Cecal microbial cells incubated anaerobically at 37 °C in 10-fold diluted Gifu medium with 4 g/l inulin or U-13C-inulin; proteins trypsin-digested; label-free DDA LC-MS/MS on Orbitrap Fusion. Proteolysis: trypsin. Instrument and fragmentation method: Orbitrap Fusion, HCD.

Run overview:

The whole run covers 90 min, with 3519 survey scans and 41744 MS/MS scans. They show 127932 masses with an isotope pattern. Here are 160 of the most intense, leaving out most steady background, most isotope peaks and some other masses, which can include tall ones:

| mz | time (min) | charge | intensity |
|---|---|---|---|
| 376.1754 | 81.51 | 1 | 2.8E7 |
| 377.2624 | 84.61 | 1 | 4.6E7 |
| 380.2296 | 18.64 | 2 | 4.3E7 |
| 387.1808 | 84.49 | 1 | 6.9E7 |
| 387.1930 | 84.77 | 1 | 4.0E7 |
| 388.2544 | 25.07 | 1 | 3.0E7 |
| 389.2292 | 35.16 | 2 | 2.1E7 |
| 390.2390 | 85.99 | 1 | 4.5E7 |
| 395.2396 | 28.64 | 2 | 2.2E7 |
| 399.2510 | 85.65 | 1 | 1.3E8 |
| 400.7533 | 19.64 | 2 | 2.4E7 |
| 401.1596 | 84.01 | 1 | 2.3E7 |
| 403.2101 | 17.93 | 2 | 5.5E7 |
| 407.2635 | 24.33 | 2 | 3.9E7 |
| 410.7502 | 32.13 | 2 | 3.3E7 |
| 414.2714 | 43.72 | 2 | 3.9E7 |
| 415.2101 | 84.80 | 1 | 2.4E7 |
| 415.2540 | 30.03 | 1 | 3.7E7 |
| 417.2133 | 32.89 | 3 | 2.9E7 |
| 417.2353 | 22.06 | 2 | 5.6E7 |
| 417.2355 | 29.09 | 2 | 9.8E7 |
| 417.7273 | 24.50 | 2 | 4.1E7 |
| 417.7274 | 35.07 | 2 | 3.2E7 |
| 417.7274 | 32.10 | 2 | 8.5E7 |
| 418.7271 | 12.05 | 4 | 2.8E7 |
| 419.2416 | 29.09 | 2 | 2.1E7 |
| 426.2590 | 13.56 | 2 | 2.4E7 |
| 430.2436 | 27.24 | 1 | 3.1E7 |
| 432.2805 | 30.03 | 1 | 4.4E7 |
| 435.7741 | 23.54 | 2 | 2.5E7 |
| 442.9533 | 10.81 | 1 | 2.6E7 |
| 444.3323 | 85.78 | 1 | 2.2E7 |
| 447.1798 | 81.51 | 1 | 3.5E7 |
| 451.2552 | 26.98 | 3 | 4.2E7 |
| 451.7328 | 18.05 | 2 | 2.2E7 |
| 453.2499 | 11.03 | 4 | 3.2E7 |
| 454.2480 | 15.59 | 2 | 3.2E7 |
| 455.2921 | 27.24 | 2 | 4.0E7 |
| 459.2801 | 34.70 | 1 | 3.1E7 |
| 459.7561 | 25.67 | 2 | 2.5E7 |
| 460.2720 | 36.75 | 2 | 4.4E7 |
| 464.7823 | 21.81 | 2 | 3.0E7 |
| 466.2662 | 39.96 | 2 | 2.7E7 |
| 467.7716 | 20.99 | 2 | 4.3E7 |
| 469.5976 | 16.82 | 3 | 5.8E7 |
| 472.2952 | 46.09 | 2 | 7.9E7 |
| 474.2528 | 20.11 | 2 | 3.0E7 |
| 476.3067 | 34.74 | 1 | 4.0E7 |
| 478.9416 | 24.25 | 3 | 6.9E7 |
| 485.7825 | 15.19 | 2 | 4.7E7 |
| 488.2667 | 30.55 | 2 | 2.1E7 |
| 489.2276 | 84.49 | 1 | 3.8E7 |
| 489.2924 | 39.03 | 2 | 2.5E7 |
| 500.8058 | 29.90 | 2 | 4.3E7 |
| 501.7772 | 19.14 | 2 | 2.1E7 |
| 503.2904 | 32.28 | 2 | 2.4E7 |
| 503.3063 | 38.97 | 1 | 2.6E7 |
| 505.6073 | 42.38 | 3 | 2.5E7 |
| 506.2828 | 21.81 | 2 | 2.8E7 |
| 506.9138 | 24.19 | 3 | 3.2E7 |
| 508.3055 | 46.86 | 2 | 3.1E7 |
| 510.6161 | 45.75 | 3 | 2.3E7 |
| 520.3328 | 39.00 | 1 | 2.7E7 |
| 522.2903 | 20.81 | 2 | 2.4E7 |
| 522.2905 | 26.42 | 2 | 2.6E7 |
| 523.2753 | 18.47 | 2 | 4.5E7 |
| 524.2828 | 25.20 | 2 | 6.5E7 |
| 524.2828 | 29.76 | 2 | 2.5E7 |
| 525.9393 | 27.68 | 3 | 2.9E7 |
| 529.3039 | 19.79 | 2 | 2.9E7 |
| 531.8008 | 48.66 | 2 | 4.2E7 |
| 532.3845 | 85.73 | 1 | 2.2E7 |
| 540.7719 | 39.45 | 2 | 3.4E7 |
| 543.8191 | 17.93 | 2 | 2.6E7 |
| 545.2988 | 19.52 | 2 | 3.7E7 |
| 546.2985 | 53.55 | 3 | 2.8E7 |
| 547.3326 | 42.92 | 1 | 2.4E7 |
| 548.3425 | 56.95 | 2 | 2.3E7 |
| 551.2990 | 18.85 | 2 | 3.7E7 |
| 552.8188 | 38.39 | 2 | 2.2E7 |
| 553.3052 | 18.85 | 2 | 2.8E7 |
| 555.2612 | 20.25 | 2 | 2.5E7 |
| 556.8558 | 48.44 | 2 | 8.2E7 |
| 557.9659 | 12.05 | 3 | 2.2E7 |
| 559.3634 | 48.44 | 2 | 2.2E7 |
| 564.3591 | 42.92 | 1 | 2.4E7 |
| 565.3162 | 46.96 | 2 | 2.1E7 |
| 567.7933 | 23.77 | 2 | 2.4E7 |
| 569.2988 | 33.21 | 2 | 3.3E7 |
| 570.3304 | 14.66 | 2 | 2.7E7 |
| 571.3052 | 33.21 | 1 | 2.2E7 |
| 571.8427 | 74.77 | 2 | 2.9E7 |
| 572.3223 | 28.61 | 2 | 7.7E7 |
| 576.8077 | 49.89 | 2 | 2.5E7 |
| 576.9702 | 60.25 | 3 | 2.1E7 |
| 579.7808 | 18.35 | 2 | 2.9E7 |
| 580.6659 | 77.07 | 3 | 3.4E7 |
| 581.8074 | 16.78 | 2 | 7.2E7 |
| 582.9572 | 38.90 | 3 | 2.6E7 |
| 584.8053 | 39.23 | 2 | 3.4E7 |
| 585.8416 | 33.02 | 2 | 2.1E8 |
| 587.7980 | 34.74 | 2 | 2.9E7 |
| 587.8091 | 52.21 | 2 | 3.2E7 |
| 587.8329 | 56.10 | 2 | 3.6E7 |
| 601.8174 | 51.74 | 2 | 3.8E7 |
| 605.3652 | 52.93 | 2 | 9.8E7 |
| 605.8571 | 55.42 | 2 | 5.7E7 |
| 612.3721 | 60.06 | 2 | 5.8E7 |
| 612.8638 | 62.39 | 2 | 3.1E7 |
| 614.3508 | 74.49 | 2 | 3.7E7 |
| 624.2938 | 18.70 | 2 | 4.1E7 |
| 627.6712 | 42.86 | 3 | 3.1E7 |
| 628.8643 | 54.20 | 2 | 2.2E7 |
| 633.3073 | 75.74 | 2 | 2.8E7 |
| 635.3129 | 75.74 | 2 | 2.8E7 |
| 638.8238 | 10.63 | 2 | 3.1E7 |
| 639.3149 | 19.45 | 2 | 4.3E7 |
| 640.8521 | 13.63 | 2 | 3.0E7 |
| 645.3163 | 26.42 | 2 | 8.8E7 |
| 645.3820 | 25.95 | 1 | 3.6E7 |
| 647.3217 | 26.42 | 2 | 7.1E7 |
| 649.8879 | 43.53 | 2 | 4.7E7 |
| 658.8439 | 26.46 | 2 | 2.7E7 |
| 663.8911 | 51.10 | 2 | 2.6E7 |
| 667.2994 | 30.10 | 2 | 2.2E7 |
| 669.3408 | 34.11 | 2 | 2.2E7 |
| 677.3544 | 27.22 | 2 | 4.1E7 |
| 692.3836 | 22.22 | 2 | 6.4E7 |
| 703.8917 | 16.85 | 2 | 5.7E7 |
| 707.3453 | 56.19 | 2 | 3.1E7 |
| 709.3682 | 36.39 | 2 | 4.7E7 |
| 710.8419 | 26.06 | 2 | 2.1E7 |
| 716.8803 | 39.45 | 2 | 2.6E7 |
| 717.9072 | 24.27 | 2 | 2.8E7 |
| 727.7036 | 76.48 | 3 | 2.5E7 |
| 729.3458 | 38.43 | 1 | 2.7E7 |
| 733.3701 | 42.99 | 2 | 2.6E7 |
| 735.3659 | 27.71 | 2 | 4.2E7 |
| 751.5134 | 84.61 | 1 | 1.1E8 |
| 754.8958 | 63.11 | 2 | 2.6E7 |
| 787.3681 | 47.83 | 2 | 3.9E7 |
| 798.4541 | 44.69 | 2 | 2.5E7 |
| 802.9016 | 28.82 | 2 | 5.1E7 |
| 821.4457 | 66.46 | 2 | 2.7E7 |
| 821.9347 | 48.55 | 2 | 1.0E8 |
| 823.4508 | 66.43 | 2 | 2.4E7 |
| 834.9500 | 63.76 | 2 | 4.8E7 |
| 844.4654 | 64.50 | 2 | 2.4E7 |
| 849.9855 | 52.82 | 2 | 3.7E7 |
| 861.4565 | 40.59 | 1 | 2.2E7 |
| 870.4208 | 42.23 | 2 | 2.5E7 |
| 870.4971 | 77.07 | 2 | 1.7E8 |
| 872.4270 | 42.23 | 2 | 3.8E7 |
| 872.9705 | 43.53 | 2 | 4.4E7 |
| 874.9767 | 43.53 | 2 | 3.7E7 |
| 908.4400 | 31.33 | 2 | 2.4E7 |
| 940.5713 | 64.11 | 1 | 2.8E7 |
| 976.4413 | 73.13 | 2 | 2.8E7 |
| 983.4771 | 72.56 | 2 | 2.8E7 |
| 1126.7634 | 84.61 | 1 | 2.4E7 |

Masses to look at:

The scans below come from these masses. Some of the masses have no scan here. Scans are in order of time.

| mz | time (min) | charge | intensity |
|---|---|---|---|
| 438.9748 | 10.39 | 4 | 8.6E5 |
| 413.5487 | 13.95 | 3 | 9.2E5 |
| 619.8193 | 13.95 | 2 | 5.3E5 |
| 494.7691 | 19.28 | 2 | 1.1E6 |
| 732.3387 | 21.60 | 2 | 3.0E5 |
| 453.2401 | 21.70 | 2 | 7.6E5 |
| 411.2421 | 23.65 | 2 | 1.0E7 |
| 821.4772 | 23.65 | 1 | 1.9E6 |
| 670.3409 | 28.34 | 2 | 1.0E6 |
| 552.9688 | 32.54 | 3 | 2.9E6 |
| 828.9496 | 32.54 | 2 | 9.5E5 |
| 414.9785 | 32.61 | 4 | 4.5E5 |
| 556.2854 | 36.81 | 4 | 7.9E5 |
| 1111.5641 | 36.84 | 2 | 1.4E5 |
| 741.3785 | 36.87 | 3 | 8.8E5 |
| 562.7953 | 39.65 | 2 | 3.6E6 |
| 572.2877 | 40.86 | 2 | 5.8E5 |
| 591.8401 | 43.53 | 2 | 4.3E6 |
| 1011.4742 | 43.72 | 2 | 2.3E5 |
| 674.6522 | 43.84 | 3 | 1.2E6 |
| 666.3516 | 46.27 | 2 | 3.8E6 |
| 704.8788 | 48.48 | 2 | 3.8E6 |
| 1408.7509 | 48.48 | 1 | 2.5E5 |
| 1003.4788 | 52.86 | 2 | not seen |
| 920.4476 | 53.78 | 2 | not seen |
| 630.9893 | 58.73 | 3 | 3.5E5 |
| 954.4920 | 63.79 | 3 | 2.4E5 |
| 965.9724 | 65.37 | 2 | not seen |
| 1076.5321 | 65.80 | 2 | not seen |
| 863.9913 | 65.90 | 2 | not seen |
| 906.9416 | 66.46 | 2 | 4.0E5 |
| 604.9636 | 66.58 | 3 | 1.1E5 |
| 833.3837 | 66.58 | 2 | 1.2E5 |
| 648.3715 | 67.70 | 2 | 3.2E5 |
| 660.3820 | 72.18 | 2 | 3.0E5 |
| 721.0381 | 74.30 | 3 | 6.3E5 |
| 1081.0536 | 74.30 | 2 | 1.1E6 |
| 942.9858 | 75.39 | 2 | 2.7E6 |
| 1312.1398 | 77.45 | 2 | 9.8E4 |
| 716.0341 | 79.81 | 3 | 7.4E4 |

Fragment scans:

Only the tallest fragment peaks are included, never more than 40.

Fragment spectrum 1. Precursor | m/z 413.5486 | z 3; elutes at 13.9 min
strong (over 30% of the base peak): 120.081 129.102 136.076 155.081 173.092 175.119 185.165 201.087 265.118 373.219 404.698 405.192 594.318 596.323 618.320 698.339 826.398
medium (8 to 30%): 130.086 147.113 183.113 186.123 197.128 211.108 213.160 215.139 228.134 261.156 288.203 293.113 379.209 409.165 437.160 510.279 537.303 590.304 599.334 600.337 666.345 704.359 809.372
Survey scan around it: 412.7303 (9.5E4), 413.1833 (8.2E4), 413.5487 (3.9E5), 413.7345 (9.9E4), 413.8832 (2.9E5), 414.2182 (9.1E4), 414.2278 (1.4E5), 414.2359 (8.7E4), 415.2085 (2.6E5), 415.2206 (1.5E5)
Hits:
  AELVQGMHPTR	near certain, 99%
Identified fragments: 173.092 a2, 373.219 y3, 698.339 y6, 201.087 b2, 175.119 y1, 826.398 y7, 405.192 y7-NH3²⁺, 404.698 y7-H2O²⁺, 510.279 y4, 809.372 y7-NH3

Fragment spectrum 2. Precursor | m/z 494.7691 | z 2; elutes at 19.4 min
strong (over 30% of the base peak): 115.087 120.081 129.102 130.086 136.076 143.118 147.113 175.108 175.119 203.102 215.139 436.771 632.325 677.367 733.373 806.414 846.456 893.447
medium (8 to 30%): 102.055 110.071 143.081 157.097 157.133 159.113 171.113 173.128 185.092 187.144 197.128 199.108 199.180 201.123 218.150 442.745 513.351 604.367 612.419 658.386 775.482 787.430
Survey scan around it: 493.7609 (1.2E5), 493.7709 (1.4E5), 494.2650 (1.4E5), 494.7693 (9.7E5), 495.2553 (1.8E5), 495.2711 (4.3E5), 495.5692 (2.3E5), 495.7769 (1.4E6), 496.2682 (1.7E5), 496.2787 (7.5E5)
Hits:
  AALTADDIAK	near certain, 99%
Identified fragments: 733.373 y7, 129.102 y1-H2O, 130.086 y1-NH3, 147.113 y1, 632.325 y6, 846.456 y8, 115.087 a2, 143.081 b2, 218.150 y2, 201.123 y2-NH3

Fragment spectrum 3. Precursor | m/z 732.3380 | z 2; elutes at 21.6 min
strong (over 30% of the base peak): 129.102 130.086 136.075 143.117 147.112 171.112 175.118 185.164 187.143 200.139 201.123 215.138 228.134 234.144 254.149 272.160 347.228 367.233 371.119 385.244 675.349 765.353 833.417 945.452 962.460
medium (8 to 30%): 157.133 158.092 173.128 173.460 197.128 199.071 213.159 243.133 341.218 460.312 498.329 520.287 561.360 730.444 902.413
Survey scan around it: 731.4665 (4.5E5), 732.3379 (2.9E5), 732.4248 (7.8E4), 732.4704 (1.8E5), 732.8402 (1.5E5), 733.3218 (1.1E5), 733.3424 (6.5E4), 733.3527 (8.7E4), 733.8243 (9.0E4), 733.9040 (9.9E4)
Hits:
  ESGDLEGTPGC[Carbamidomethyl]TLK	very likely, 90%
Identified fragments: 675.349 y6, 129.102 y1-H2O, 147.112 y1, 833.417 y8, 371.119 b4-H2O, 945.452 y9-NH3, 962.460 y9, 130.086 y1-NH3, 199.071 b2-H2O

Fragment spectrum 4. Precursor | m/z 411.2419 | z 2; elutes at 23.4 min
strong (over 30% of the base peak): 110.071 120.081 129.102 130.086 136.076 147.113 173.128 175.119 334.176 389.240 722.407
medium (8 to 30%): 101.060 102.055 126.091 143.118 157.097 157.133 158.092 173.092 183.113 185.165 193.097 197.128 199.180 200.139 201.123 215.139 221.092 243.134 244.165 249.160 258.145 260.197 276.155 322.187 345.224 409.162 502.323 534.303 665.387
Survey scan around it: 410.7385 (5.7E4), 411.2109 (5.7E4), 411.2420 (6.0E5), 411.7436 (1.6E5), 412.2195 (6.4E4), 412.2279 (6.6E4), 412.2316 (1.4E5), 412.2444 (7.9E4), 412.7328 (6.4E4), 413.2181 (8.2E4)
Hits:
  VGYLLEK	near certain, 98%
Identified fragments: 136.076 imm Y, 129.102 a2, 147.113 y1, 722.407 y6, 334.176 int(GYL), 130.086 y1-NH3, 389.240 y3, 258.145 y2-H2O, 276.155 y2, 215.139 int(LE-CO), 157.097 b2, 193.097 int(GY-CO), 665.387 y5, 502.323 y4, 102.055 imm E, 221.092 int(GY), 243.134 int(LE)

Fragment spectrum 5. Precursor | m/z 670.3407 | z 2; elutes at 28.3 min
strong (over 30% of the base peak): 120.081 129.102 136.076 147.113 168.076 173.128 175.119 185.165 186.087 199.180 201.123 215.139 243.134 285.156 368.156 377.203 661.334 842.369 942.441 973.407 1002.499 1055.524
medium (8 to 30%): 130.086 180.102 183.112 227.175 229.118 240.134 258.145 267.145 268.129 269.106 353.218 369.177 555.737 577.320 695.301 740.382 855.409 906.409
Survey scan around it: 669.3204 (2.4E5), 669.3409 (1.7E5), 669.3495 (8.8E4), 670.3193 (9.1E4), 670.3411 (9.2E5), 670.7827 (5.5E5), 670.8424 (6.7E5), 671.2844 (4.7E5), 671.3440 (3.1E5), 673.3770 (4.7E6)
Hits:
  QGVISDYTVTEK	near certain, 99%
Identified fragments: 942.441 y8, 285.156 b3, 136.076 imm Y, 186.087 b2, 129.102 y1-H2O, 377.203 y3, 201.123 int(IS), 1055.524 y9, 147.113 y1, 661.334 parent-H2O²⁺, 173.128 int(IS-CO), 168.076 b2-H2O, 268.129 b3-NH3, 855.409 y7, 740.382 y6, 130.086 y1-NH3, 258.145 y2-H2O, 267.145 b3-H2O, 183.112 int(IS-H2O), 577.320 y5
Another precursor seems to contribute: TEHMFFEEDR/2 at m/z 670.78, with 175.119 y1, 368.156 b3, 695.301 y5, 842.369 y6, 973.407 y7

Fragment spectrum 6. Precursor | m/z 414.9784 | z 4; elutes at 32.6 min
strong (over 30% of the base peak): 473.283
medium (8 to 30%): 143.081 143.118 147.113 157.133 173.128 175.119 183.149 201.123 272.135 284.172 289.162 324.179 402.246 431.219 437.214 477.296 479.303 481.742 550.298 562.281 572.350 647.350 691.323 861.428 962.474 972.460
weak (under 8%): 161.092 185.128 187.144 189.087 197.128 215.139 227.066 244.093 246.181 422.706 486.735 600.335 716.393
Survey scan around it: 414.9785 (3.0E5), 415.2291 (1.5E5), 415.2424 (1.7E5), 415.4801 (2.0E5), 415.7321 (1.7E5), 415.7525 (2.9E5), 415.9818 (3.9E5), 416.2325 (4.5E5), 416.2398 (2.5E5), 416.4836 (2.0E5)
Hits:
  KKDDIEDQLVAINR	near certain, 99%
Identified fragments: 473.283 y4, 175.119 y1, 402.246 y3, 572.350 y5, 157.133 int(AI-CO), 289.162 y2, 272.135 y2-NH3, 972.460 b8, 244.093 int(DQ), 486.735 b8²⁺, 422.706 b7²⁺, 185.128 int(AI), 600.335 b5

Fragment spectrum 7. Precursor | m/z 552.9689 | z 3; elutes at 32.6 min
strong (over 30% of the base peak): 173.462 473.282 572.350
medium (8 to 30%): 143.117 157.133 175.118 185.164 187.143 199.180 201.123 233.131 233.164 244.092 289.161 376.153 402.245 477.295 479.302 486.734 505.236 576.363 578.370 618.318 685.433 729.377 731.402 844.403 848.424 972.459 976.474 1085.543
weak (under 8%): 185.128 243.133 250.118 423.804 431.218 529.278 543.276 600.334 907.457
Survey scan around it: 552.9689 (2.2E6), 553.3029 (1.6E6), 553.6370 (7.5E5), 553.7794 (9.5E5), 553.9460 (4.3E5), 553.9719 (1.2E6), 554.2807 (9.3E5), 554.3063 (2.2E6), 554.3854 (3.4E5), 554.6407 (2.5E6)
Same neutral mass as scan 6, in a different charge state and at about the same time. Shared peaks include scan 6's b5, b8, b8²⁺, y1, y2, y3, y4 and y5.
Hits:
  KKDDIEDQLVAINR	near certain, 99%
Identified fragments: 473.282 y4, 572.350 y5, 685.433 y6, 402.245 y3, 289.161 y2, 972.459 b8, 175.118 y1, 157.133 int(AI-CO), 244.092 int(DQ), 1085.543 b9, 729.377 b6, 486.734 b8²⁺, 844.403 b7, 529.278 y9²⁺, 185.128 int(AI), 243.133 int(IE), 543.276 b9²⁺, 600.334 b5

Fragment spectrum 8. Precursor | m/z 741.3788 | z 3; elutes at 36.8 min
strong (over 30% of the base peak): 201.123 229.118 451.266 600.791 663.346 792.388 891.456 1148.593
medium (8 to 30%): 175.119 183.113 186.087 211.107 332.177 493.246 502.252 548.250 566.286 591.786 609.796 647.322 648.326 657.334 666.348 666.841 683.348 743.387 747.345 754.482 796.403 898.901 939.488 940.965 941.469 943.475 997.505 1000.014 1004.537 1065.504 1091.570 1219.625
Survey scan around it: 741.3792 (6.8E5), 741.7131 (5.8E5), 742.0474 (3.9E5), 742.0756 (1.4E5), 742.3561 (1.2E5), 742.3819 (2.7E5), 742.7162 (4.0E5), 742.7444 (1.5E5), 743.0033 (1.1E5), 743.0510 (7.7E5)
Hits:
  EVLGTHTHQAGSLVEPDYLR	near certain, 99%
Identified fragments: 663.346 y5, 201.123 a2, 792.388 y6, 891.456 y7, 229.118 b2, 600.791 b12-H2O²⁺, 451.266 y3, 1148.593 y10, 609.796 b12²⁺, 1219.625 y11, 657.334 b13-H2O²⁺, 941.469 y17²⁺ isotope, 997.505 y18²⁺, 175.119 y1, 1004.537 y8, 1091.570 y9, 493.246 b9-H2O²⁺, 211.107 b2-H2O, 502.252 b9²⁺, 940.965 y17²⁺, 332.177 y5²⁺

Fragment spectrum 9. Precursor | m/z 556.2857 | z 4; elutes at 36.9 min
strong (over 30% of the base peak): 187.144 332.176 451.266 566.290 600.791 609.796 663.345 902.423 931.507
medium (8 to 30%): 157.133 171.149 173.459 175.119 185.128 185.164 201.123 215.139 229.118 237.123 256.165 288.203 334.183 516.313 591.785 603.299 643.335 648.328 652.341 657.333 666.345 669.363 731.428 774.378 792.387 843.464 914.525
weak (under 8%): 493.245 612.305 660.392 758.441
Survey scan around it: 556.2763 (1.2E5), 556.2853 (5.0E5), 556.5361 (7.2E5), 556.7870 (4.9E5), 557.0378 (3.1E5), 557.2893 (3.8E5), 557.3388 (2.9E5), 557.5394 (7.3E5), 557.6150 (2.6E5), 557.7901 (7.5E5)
Same neutral mass as scan 8, in a different charge state and at about the same time. Shared peaks include that scan's b2, b12²⁺, y1, y3, y5, y5²⁺ and y6.
Hits:
  EVLGTHTHQAGSLVEPDYLR	very likely, 90%
Identified fragments: 663.345 y5, 600.791 b12-H2O²⁺, 332.176 y5²⁺, 566.290 y4, 451.266 y3, 609.796 b12²⁺, 657.333 b13-H2O²⁺, 201.123 a2, 175.119 y1, 229.118 b2, 774.378 y6-H2O, 288.203 y2, 792.387 y6, 493.245 b9-H2O²⁺

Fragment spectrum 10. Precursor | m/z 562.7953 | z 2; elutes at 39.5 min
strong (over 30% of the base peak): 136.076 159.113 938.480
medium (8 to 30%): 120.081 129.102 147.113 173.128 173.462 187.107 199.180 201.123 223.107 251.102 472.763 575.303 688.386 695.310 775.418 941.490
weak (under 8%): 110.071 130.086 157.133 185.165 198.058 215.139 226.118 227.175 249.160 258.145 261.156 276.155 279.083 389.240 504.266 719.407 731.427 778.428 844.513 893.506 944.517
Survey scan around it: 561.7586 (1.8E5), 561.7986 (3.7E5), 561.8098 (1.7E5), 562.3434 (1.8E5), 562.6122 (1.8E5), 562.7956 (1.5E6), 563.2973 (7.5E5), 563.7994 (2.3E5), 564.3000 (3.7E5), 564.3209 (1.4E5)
Hits:
  SVYSIADIEK	near certain, 99%
Identified fragments: 159.113 a2, 136.076 imm Y, 938.480 y8, 775.418 y7, 187.107 b2, 575.303 y5, 688.386 y6, 129.102 y1-H2O, 147.113 y1, 173.128 int(SI-CO), 223.107 int(YS-CO), 251.102 int(YS), 201.123 int(SI), 504.266 y4, 276.155 y2, 389.240 y3, 130.086 y1-NH3, 258.145 y2-H2O

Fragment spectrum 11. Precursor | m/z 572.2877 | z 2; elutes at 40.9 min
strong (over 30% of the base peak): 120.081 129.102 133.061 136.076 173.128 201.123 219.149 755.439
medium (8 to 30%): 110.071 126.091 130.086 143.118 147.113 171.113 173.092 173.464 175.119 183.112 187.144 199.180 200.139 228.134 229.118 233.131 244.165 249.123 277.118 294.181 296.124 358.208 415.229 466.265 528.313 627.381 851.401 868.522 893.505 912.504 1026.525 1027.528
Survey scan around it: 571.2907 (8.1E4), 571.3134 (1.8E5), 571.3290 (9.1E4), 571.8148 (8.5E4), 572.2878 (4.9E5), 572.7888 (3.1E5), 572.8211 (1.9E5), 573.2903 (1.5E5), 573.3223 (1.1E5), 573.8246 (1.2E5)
Hits: no confident match

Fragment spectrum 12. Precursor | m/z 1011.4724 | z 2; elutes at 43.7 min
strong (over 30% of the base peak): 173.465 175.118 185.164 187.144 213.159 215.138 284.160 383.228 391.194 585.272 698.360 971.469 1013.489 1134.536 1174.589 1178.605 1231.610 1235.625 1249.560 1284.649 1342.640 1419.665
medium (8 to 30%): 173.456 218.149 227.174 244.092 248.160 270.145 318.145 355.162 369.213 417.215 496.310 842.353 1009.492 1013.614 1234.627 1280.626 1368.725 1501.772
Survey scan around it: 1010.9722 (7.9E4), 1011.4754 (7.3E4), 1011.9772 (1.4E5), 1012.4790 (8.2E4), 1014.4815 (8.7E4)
Hits:
  VLNEM[Oxidation]GIDYC[Carbamidomethyl]IIGHSER	near certain, 99%
Identified fragments: 185.164 a2, 1419.665 y12, 1249.560 y10, 213.159 b2, 585.272 y5, 1134.536 y9, 175.118 y1, 698.360 y6, 391.194 y3, 971.469 y8, 318.145 int(M[Oxidation]GI)

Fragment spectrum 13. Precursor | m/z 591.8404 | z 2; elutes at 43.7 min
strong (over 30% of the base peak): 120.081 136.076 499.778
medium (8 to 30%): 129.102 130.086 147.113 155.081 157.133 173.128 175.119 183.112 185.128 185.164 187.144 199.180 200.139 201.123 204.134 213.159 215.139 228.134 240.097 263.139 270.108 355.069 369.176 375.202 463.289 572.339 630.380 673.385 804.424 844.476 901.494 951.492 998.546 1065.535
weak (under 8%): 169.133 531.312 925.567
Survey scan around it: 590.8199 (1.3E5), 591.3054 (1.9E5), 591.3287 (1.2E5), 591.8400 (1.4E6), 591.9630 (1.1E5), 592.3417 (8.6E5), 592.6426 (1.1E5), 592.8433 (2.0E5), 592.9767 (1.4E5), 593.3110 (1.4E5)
Hits:
  AIPQLEVLDGK	very likely, 85%
  something unlisted	long shot, 15%
Identified fragments: 499.778 y9²⁺, 129.102 y1-H2O, 147.113 y1, 157.133 a2, 998.546 y9, 901.494 y8, 185.128 b2, 130.086 y1-NH3, 204.134 y2, 531.312 y5

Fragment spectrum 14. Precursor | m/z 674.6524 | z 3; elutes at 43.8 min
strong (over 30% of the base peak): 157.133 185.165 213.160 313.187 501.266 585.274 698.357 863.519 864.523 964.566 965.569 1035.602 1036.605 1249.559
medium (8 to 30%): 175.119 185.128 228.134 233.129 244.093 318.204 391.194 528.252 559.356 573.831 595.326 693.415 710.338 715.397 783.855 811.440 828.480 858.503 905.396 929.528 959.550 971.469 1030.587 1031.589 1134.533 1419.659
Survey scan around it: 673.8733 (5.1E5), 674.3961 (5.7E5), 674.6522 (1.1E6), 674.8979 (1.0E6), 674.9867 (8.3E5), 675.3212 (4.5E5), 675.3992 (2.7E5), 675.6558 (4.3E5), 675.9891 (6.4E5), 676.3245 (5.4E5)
Same neutral mass as scan 12, at another charge and at about the same time. Recurring here: scan 12's y1, y3, y5, y6, y8, y9, y10 and y12.
Hits:
  VLNEM[Oxidation]GIDYC[Carbamidomethyl]IIGHSER	near certain, 99%
Identified fragments: 185.165 a2, 585.274 y5, 698.357 y6, 213.160 b2, 1249.559 y10, 710.338 y12²⁺, 971.469 y8, 391.194 y3, 811.440 y7, 175.119 y1, 1134.533 y9, 528.252 y4, 244.093 int(NE), 905.396 y15²⁺, 783.855 y13²⁺, 1419.659 y12, 228.134 int(LN)

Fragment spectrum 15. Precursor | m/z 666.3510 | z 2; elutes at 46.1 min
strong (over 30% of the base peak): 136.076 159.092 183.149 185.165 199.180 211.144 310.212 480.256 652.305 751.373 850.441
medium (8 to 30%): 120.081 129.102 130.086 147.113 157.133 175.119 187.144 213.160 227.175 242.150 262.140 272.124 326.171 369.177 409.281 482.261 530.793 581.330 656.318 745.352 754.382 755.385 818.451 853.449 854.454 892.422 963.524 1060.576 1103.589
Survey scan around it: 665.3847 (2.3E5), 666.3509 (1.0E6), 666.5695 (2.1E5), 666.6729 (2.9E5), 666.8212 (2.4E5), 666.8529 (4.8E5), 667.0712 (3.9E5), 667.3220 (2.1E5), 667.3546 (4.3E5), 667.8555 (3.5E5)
Hits:
  VGDPIVVGDTFGR	near certain, 99%
Identified fragments: 850.441 y8, 751.373 y7, 652.305 y6, 183.149 int(PI-CO), 211.144 int(PI), 185.165 int(IV-CO), 310.212 int(PIV), 480.256 y4, 1060.576 y10, 120.081 imm F, 213.160 int(IV), 482.261 b5, 129.102 a2, 272.124 b3, 963.524 y9, 175.119 y1, 581.330 b6, 326.171 int(DPI), 409.281 int(PIVV), 369.177 b4, 530.793 y10²⁺

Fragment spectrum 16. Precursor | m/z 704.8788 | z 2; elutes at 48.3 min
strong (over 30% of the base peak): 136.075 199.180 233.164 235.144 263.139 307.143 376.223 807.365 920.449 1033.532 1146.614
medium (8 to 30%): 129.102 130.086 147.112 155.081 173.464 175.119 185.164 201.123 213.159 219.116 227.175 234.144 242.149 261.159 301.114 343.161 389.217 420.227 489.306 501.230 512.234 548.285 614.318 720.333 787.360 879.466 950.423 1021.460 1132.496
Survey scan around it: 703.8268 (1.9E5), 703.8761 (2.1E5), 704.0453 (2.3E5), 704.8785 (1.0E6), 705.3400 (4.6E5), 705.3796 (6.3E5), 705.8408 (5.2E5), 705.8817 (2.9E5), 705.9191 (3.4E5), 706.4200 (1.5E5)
Hits:
  YVIILSGDQIC[Carbamidomethyl]K	near certain, 99%
Identified fragments: 263.139 b2, 235.144 a2, 136.075 imm Y, 920.449 y8, 807.365 y7, 376.223 b3, 199.180 int(II-CO), 1033.532 y9, 307.143 y2, 1146.614 y10, 720.333 y6, 147.112 y1, 129.102 y1-H2O, 227.175 int(II), 242.149 int(QI), 201.123 int(LS), 489.306 b4, 420.227 y3, 185.164 int(VI-CO), 548.285 y4, 130.086 y1-NH3, 301.114 int(GDQ), 213.159 int(VI)

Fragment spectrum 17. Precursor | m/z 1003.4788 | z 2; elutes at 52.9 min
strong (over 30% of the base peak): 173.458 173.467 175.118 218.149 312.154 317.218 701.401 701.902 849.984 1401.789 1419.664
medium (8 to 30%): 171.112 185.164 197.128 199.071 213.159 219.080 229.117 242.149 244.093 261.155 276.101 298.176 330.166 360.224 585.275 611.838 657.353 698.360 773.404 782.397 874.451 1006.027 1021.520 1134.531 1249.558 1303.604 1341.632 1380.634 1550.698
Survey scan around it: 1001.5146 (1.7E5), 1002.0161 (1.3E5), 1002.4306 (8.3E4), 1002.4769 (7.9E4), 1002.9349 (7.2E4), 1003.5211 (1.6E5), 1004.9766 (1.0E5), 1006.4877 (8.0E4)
Relative to scan 12, the neutral mass is about 15.99 Da lighter. The peaks in common include scan 12's b2, y1, y5, y6, y9, y10 and y12.
Hits:
  VLNEMGIDYC[Carbamidomethyl]IIGHSER	near certain, 99%
Identified fragments: 175.118 y1, 1419.664 y12, 1249.558 y10, 585.275 y5, 1550.698 y13, 185.164 a2, 213.159 b2, 698.360 y6, 1134.531 y9

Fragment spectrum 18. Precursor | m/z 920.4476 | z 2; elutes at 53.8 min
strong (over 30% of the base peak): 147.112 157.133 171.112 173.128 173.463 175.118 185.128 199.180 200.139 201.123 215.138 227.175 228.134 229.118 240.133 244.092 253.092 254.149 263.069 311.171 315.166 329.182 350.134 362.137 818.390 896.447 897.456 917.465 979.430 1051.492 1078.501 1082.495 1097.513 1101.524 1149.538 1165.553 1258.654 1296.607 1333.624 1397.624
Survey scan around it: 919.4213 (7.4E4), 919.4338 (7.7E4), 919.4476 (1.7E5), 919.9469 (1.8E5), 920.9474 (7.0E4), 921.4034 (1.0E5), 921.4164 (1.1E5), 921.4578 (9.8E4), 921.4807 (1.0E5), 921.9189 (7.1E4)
Hits:
  NIN[Deamidated]SLFAVADGSTSENAK picked at isotope +1	toss-up, 50%
  NINSLFAVADGSTSENAK picked at isotope +2	long shot, 20%
  N[Deamidated]INSLFAVADGSTSENAK picked at isotope +1	long shot, 15%
  something unlisted	long shot, 15%
The extra dalton could be deamidation or an isotope peak.
Identified fragments for the first candidate: 200.139 a2, 228.134 b2, 201.123 y2-NH3, 147.112 y1, 1296.607 y13, 979.430 y10, 1149.538 y12, 244.092 int(ADG), 1078.501 y11, 315.166 a3

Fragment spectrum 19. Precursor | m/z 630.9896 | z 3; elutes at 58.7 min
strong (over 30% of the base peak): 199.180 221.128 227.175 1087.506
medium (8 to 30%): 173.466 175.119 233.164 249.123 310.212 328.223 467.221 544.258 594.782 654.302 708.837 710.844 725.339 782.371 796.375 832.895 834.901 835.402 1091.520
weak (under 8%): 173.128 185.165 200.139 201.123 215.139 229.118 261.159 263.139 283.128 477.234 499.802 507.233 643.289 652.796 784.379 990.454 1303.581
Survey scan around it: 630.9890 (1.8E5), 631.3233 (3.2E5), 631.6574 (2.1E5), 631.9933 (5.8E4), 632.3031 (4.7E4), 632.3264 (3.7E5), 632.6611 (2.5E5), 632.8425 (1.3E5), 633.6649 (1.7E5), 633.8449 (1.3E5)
Hits:
  LITFLDTPGHAAFSNMR	near certain, 99%
Identified fragments: 199.180 a2, 1087.506 y10, 221.128 int(TF-CO), 227.175 b2, 544.258 y10²⁺, 249.123 int(TF), 832.895 y15²⁺, 796.375 y7, 725.339 y6, 594.782 y11²⁺, 233.164 int(FL-CO), 708.837 y13²⁺, 654.302 y5, 175.119 y1, 467.221 y8²⁺, 782.371 y14²⁺, 310.212 b3-H2O, 328.223 b3, 215.139 int(IT), 990.454 y9, 201.123 int(LD-CO), 1303.581 y12, 643.289 y12-H2O²⁺, 507.233 y4, 261.159 int(FL), 229.118 int(LD), 477.234 int(TFLD)

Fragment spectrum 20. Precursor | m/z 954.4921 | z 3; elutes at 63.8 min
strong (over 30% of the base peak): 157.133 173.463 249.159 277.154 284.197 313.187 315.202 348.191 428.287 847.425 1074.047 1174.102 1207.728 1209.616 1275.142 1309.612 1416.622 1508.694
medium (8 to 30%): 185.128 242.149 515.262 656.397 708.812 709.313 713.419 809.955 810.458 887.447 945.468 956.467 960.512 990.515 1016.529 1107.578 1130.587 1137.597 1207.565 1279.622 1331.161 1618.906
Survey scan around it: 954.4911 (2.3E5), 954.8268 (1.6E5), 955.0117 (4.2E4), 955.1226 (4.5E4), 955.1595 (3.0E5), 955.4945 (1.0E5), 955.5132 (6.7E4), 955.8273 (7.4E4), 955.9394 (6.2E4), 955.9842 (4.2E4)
Hits:
  ALQMASIDSQRPQQAVFNYGIDLPAK	near certain, 99%
Identified fragments: 1174.102 y21²⁺, 313.187 b3, 315.202 y3, 1275.142 y23²⁺, 1209.616 y22²⁺, 1074.047 y19²⁺, 428.287 y4, 157.133 a2, 185.128 b2, 1137.597 y10, 656.397 y6, 242.149 int(LQ), 1016.529 y18²⁺, 1130.587 y20²⁺, 713.419 y7, 515.262 b5, 990.515 y9

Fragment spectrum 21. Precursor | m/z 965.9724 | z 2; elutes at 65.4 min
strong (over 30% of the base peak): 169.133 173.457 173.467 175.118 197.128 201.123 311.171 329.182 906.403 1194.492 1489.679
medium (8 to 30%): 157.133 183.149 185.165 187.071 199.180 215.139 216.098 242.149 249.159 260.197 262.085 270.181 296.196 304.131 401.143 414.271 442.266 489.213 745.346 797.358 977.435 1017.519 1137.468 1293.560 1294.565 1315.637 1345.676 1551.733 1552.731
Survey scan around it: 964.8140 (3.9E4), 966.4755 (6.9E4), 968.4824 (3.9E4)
Hits:
  ISQLPVVGC[Carbamidomethyl]APEWMSEK	near certain, 99%
Identified fragments: 1489.679 y13, 329.182 b3, 311.171 b3-H2O, 1194.492 y10, 906.403 y7, 201.123 b2, 1294.565 y11 isotope, 1552.731 b14-NH3 isotope, 745.346 y13²⁺, 442.266 b4, 1293.560 y11, 296.196 int(PVV), 1551.733 b14-NH3, 414.271 a4, 1137.468 y9, 977.435 y8

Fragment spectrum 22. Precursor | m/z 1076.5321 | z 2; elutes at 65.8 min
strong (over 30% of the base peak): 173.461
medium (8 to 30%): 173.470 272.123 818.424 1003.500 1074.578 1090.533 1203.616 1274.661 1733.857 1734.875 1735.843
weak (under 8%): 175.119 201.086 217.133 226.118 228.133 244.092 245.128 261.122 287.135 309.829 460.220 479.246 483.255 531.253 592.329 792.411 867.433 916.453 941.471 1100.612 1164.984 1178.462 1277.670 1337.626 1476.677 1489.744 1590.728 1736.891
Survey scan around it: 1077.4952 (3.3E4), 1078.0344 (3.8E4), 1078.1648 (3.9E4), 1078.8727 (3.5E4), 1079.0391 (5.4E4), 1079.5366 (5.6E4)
Hits:
  EAAFPFSQALSGQPELSSGTK	near certain, 99%
Identified fragments: 818.424 y8, 272.123 b3, 1090.533 y11, 1734.875 y17 isotope, 1003.500 y10, 1274.661 y13, 1203.616 y12, 1733.857 y17, 867.433 y17²⁺, 531.253 int(PFSQA), 479.246 y5, 592.329 y6, 1489.744 y15, 201.086 b2, 460.220 int(PFSQ), 287.135 int(SQA)

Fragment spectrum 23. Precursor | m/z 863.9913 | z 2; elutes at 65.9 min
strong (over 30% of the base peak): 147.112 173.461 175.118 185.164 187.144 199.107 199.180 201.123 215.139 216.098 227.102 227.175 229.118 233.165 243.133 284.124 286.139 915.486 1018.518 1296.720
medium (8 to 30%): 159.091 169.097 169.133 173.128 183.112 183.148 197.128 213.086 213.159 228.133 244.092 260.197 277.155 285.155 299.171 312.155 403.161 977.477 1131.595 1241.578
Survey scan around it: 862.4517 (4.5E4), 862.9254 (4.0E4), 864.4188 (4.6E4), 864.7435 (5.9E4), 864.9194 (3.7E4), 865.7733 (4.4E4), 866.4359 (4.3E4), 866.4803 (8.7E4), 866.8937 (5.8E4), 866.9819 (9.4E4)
Hits: no reliable match

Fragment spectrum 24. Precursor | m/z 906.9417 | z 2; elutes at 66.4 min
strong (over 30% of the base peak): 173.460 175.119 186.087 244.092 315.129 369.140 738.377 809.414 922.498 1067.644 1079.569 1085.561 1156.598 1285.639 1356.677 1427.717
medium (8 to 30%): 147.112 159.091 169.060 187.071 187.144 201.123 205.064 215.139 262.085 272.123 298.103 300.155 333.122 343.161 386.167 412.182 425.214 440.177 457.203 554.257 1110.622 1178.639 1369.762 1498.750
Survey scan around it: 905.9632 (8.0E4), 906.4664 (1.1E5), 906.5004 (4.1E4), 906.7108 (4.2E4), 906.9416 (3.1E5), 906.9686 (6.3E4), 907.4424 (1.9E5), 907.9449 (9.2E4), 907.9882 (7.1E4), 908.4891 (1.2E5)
Hits:
  ANEAAAEAYIAALEYSR	near certain, 99%
Identified fragments: 1356.677 y12, 1085.561 y9, 1285.639 y11, 1156.598 y10, 809.414 y7, 315.129 b3, 1427.717 y13, 922.498 y8, 186.087 b2, 244.092 int(NE), 738.377 y6, 369.140 b4-NH3, 175.119 y1, 386.167 b4, 457.203 b5, 1498.750 y14, 425.214 y3, 554.257 y4, 298.103 b3-NH3, 169.060 b2-NH3, 343.161 int(EAAA), 272.123 int(EAA), 440.177 b5-NH3

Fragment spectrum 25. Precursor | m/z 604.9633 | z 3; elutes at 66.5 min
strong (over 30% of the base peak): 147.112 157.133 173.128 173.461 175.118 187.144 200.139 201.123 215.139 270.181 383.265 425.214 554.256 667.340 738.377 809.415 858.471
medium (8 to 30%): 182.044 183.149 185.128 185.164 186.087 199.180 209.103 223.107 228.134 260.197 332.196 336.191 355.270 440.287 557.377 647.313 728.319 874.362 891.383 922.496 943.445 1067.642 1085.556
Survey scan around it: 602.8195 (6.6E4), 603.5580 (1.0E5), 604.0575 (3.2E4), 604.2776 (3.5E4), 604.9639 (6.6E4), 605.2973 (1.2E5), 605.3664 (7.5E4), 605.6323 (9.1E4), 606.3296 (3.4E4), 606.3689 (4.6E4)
Same neutral mass as scan 24, in a different charge state and at about the same time. Shared peaks include that scan's b2, y1, y3, y4, y6, y7, y8 and y9.
Hits:
  ANEAAAEAYIAALEYSR	near certain, 99%
Identified fragments: 809.415 y7, 738.377 y6, 554.256 y4, 667.340 y5, 425.214 y3, 175.118 y1, 728.319 b8, 186.087 b2, 922.496 y8, 891.383 b9, 874.362 b9-NH3, 1085.556 y9

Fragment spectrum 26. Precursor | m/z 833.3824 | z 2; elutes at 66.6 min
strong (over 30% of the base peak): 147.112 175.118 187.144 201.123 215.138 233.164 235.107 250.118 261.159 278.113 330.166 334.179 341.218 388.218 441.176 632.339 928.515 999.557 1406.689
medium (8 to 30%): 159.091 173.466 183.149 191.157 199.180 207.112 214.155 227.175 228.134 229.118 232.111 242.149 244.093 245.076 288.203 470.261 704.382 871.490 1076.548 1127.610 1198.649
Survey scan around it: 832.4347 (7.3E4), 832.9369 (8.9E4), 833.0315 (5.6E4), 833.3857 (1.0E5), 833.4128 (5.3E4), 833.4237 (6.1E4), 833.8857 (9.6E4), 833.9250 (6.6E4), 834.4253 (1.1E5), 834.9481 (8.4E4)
Hits:
  NYYALDM[Oxidation]FPFPSGK	very likely, 90%
Identified fragments: 250.118 a2, 388.218 y4, 278.113 b2, 632.339 y6, 147.112 y1, 441.176 b3

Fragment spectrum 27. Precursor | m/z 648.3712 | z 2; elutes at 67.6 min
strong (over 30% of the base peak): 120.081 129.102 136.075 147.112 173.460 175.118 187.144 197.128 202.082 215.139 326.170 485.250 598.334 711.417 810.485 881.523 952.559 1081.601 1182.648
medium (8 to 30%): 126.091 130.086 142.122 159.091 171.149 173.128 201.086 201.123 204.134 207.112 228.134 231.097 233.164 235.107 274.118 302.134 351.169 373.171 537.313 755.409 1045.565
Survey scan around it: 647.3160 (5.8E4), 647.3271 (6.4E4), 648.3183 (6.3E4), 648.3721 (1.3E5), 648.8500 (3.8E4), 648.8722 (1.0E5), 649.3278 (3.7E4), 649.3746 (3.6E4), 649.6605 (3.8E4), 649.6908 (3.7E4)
Hits:
  ITEAAVLLFYR	near certain, 99%
Identified fragments: 136.075 imm Y, 1081.601 y9, 711.417 y5, 187.144 a2, 120.081 imm F, 881.523 y7, 952.559 y8, 810.485 y6, 215.139 b2, 598.334 y4, 197.128 b2-H2O, 175.118 y1, 326.170 b3-H2O, 485.250 y3, 1182.648 y10, 373.171 int(TEAA), 302.134 int(TEA), 231.097 int(TE), 201.086 int(EA)

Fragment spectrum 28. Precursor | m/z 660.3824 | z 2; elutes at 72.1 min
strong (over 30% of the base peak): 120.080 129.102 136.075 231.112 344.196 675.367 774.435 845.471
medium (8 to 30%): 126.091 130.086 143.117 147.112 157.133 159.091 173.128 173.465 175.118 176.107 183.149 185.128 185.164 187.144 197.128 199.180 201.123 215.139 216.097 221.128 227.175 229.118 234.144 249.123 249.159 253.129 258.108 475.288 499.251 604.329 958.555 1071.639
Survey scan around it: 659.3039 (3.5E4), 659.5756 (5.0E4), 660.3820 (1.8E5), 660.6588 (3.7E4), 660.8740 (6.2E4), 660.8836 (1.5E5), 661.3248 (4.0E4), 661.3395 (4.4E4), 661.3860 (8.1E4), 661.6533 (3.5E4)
Hits:
  FTILAVAEGAISK	very likely, 85%
  FTIIAVAEGAISK	long shot, 10%
I/L variants: identical fragment masses.
Identified fragments for the first candidate: 120.080 imm F, 845.471 b8, 344.196 b3-H2O, 675.367 y7, 129.102 y1-H2O, 231.112 b2-H2O, 774.435 y8, 958.555 y10, 249.123 b2, 147.112 y1, 221.128 a2, 215.139 int(TI), 475.288 b4, 201.123 int(IS), 187.144 int(TI-CO), 199.180 int(IL-CO), 197.128 int(TI-H2O), 173.128 int(IS-CO), 234.144 y2, 227.175 int(IL), 130.086 y1-NH3, 604.329 y6, 157.133 int(LA-CO), 185.128 int(LA), 1071.639 y11, 258.108 int(AEG)

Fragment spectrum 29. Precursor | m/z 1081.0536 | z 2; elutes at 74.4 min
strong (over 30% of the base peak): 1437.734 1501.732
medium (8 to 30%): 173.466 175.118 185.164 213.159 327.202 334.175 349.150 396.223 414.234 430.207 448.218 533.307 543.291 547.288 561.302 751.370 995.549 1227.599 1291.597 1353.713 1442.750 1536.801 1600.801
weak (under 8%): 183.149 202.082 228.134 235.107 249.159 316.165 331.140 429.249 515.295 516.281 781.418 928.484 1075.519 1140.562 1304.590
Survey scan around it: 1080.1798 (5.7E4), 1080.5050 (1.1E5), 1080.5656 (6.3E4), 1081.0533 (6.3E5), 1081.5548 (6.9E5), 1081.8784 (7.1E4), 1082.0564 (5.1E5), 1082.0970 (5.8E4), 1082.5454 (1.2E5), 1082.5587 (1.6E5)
Hits:
  VINSFVPLSEM[Oxidation]FGYATTLR	near certain, 99%
Identified fragments: 1437.734 y13-CH4SO, 1501.732 y13, 448.218 int(NSFV), 349.150 int(NSF), 396.223 b4-H2O, 543.291 b5-H2O, 1536.801 y14-CH4SO, 213.159 b2, 185.164 a2, 1291.597 y11, 327.202 b3, 751.370 y13²⁺, 414.234 b4, 334.175 int(SFV), 561.302 b5, 533.307 a5, 175.118 y1, 1227.599 y11-CH4SO, 316.165 int(SFV-H2O), 331.140 int(NSF-H2O), 202.082 int(NS), 228.134 int(IN), 781.418 y7, 235.107 int(SF), 1075.519 y9, 928.484 y8, 1140.562 y10-CH4SO

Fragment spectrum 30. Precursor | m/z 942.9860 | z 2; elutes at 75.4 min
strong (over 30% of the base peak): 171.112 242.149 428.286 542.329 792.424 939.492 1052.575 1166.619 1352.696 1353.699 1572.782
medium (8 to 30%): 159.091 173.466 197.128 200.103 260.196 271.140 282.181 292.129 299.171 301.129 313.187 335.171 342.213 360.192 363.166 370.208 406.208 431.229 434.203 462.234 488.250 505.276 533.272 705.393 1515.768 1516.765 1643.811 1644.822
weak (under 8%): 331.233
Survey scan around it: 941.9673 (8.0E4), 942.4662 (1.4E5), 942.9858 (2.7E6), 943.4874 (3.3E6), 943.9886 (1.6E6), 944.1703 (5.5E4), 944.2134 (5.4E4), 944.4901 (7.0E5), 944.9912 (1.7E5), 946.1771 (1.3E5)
Hits: no peptide assigned

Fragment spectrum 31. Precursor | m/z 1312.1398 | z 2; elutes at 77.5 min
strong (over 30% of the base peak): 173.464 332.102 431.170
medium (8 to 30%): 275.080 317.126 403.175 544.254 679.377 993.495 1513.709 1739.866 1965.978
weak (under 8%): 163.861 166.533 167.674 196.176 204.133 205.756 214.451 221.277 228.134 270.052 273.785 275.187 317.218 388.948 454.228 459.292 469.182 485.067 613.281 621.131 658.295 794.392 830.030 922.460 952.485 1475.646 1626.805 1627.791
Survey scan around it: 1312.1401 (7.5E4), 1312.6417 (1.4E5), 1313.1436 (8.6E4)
Hits:
  NC[Carbamidomethyl]GVINPELIDEYIAQDGYAALGK	near certain, 99%
Identified fragments: 431.170 b4, 332.102 b3, 275.080 b2, 1965.978 y18, 993.495 y10, 403.175 a4, 679.377 y7, 1513.709 y14, 1739.866 y16, 544.254 b5, 317.126 int(C[Carbamidomethyl]GV), 658.295 b6, 228.134 int(IN), 204.133 y2, 317.218 y3, 922.460 y9, 459.292 y5, 1626.805 y15, 454.228 int(INPE)

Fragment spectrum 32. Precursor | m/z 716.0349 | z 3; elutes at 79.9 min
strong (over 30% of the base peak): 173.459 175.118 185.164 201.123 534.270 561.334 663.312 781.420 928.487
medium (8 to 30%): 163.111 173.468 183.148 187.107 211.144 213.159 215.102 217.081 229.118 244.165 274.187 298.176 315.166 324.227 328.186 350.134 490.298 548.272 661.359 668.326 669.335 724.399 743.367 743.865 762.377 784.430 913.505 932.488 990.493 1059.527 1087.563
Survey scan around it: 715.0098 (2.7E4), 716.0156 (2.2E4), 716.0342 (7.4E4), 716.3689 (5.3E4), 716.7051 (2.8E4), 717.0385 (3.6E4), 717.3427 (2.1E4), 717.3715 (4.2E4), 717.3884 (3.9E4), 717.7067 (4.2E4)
Against scan 29, this peptide measures about 15.01 Da lighter. Recurring here: scan 29's b2, y1, y7 and y8.
Hits:
  VIN[Deamidated]SFVPLSEMFGYATTLR	near certain, 98%
Identified fragments: 781.420 y7, 928.487 y8, 185.164 a2, 175.118 y1, 561.334 y5, 201.123 int(LS), 1059.527 y9, 724.399 y6, 211.144 int(PL), 183.148 int(PL-CO), 328.186 b3, 490.298 y4, 229.118 int(IN[Deamidated]), 213.159 b2, 743.865 y13²⁺ isotope, 743.367 y13²⁺, 217.081 int(SE), 1087.563 b10, 661.359 b6, 350.134 int(N[Deamidated]SF), 298.176 int(PLS)

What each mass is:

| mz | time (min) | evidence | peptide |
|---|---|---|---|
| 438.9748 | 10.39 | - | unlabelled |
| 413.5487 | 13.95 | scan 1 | AELVQGMHPTR |
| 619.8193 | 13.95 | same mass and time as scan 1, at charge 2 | AELVQGMHPTR |
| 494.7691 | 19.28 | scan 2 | AALTADDIAK |
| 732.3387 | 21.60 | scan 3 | ESGDLEGTPGC[Carbamidomethyl]TLK |
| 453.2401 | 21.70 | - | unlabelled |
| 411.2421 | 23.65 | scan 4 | VGYLLEK |
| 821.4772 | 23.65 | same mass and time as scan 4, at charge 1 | VGYLLEK |
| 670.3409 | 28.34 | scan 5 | QGVISDYTVTEK |
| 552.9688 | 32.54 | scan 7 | KKDDIEDQLVAINR |
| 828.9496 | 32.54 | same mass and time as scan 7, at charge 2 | KKDDIEDQLVAINR |
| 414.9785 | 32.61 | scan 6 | KKDDIEDQLVAINR |
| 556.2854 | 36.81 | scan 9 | EVLGTHTHQAGSLVEPDYLR |
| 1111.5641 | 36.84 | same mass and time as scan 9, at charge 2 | EVLGTHTHQAGSLVEPDYLR |
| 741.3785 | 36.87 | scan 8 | EVLGTHTHQAGSLVEPDYLR |
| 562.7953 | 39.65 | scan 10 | SVYSIADIEK |
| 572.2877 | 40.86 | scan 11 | unlabelled |
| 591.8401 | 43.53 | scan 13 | AIPQLEVLDGK |
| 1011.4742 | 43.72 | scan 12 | VLNEM[Oxidation]GIDYC[Carbamidomethyl]IIGHSER |
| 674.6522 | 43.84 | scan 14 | VLNEM[Oxidation]GIDYC[Carbamidomethyl]IIGHSER |
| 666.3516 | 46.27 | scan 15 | VGDPIVVGDTFGR |
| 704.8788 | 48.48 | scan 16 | YVIILSGDQIC[Carbamidomethyl]K |
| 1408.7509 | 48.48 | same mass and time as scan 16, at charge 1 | YVIILSGDQIC[Carbamidomethyl]K |
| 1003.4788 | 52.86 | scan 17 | VLNEMGIDYC[Carbamidomethyl]IIGHSER |
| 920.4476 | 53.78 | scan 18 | NIN[Deamidated]SLFAVADGSTSENAK picked at isotope +1 (uncertain) |
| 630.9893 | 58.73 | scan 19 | LITFLDTPGHAAFSNMR |
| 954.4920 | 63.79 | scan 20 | ALQMASIDSQRPQQAVFNYGIDLPAK |
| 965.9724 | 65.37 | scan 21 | ISQLPVVGC[Carbamidomethyl]APEWMSEK |
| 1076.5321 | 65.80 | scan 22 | EAAFPFSQALSGQPELSSGTK |
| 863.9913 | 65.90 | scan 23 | unlabelled |
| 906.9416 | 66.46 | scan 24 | ANEAAAEAYIAALEYSR |
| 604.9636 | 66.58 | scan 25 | ANEAAAEAYIAALEYSR |
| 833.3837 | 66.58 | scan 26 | NYYALDM[Oxidation]FPFPSGK |
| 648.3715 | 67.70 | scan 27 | ITEAAVLLFYR |
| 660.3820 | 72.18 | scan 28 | FTILAVAEGAISK |
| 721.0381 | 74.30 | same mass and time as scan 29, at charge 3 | VINSFVPLSEM[Oxidation]FGYATTLR |
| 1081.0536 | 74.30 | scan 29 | VINSFVPLSEM[Oxidation]FGYATTLR |
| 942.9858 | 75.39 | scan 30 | unlabelled |
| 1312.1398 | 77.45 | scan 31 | NC[Carbamidomethyl]GVINPELIDEYIAQDGYAALGK |
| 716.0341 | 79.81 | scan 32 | VIN[Deamidated]SFVPLSEMFGYATTLR |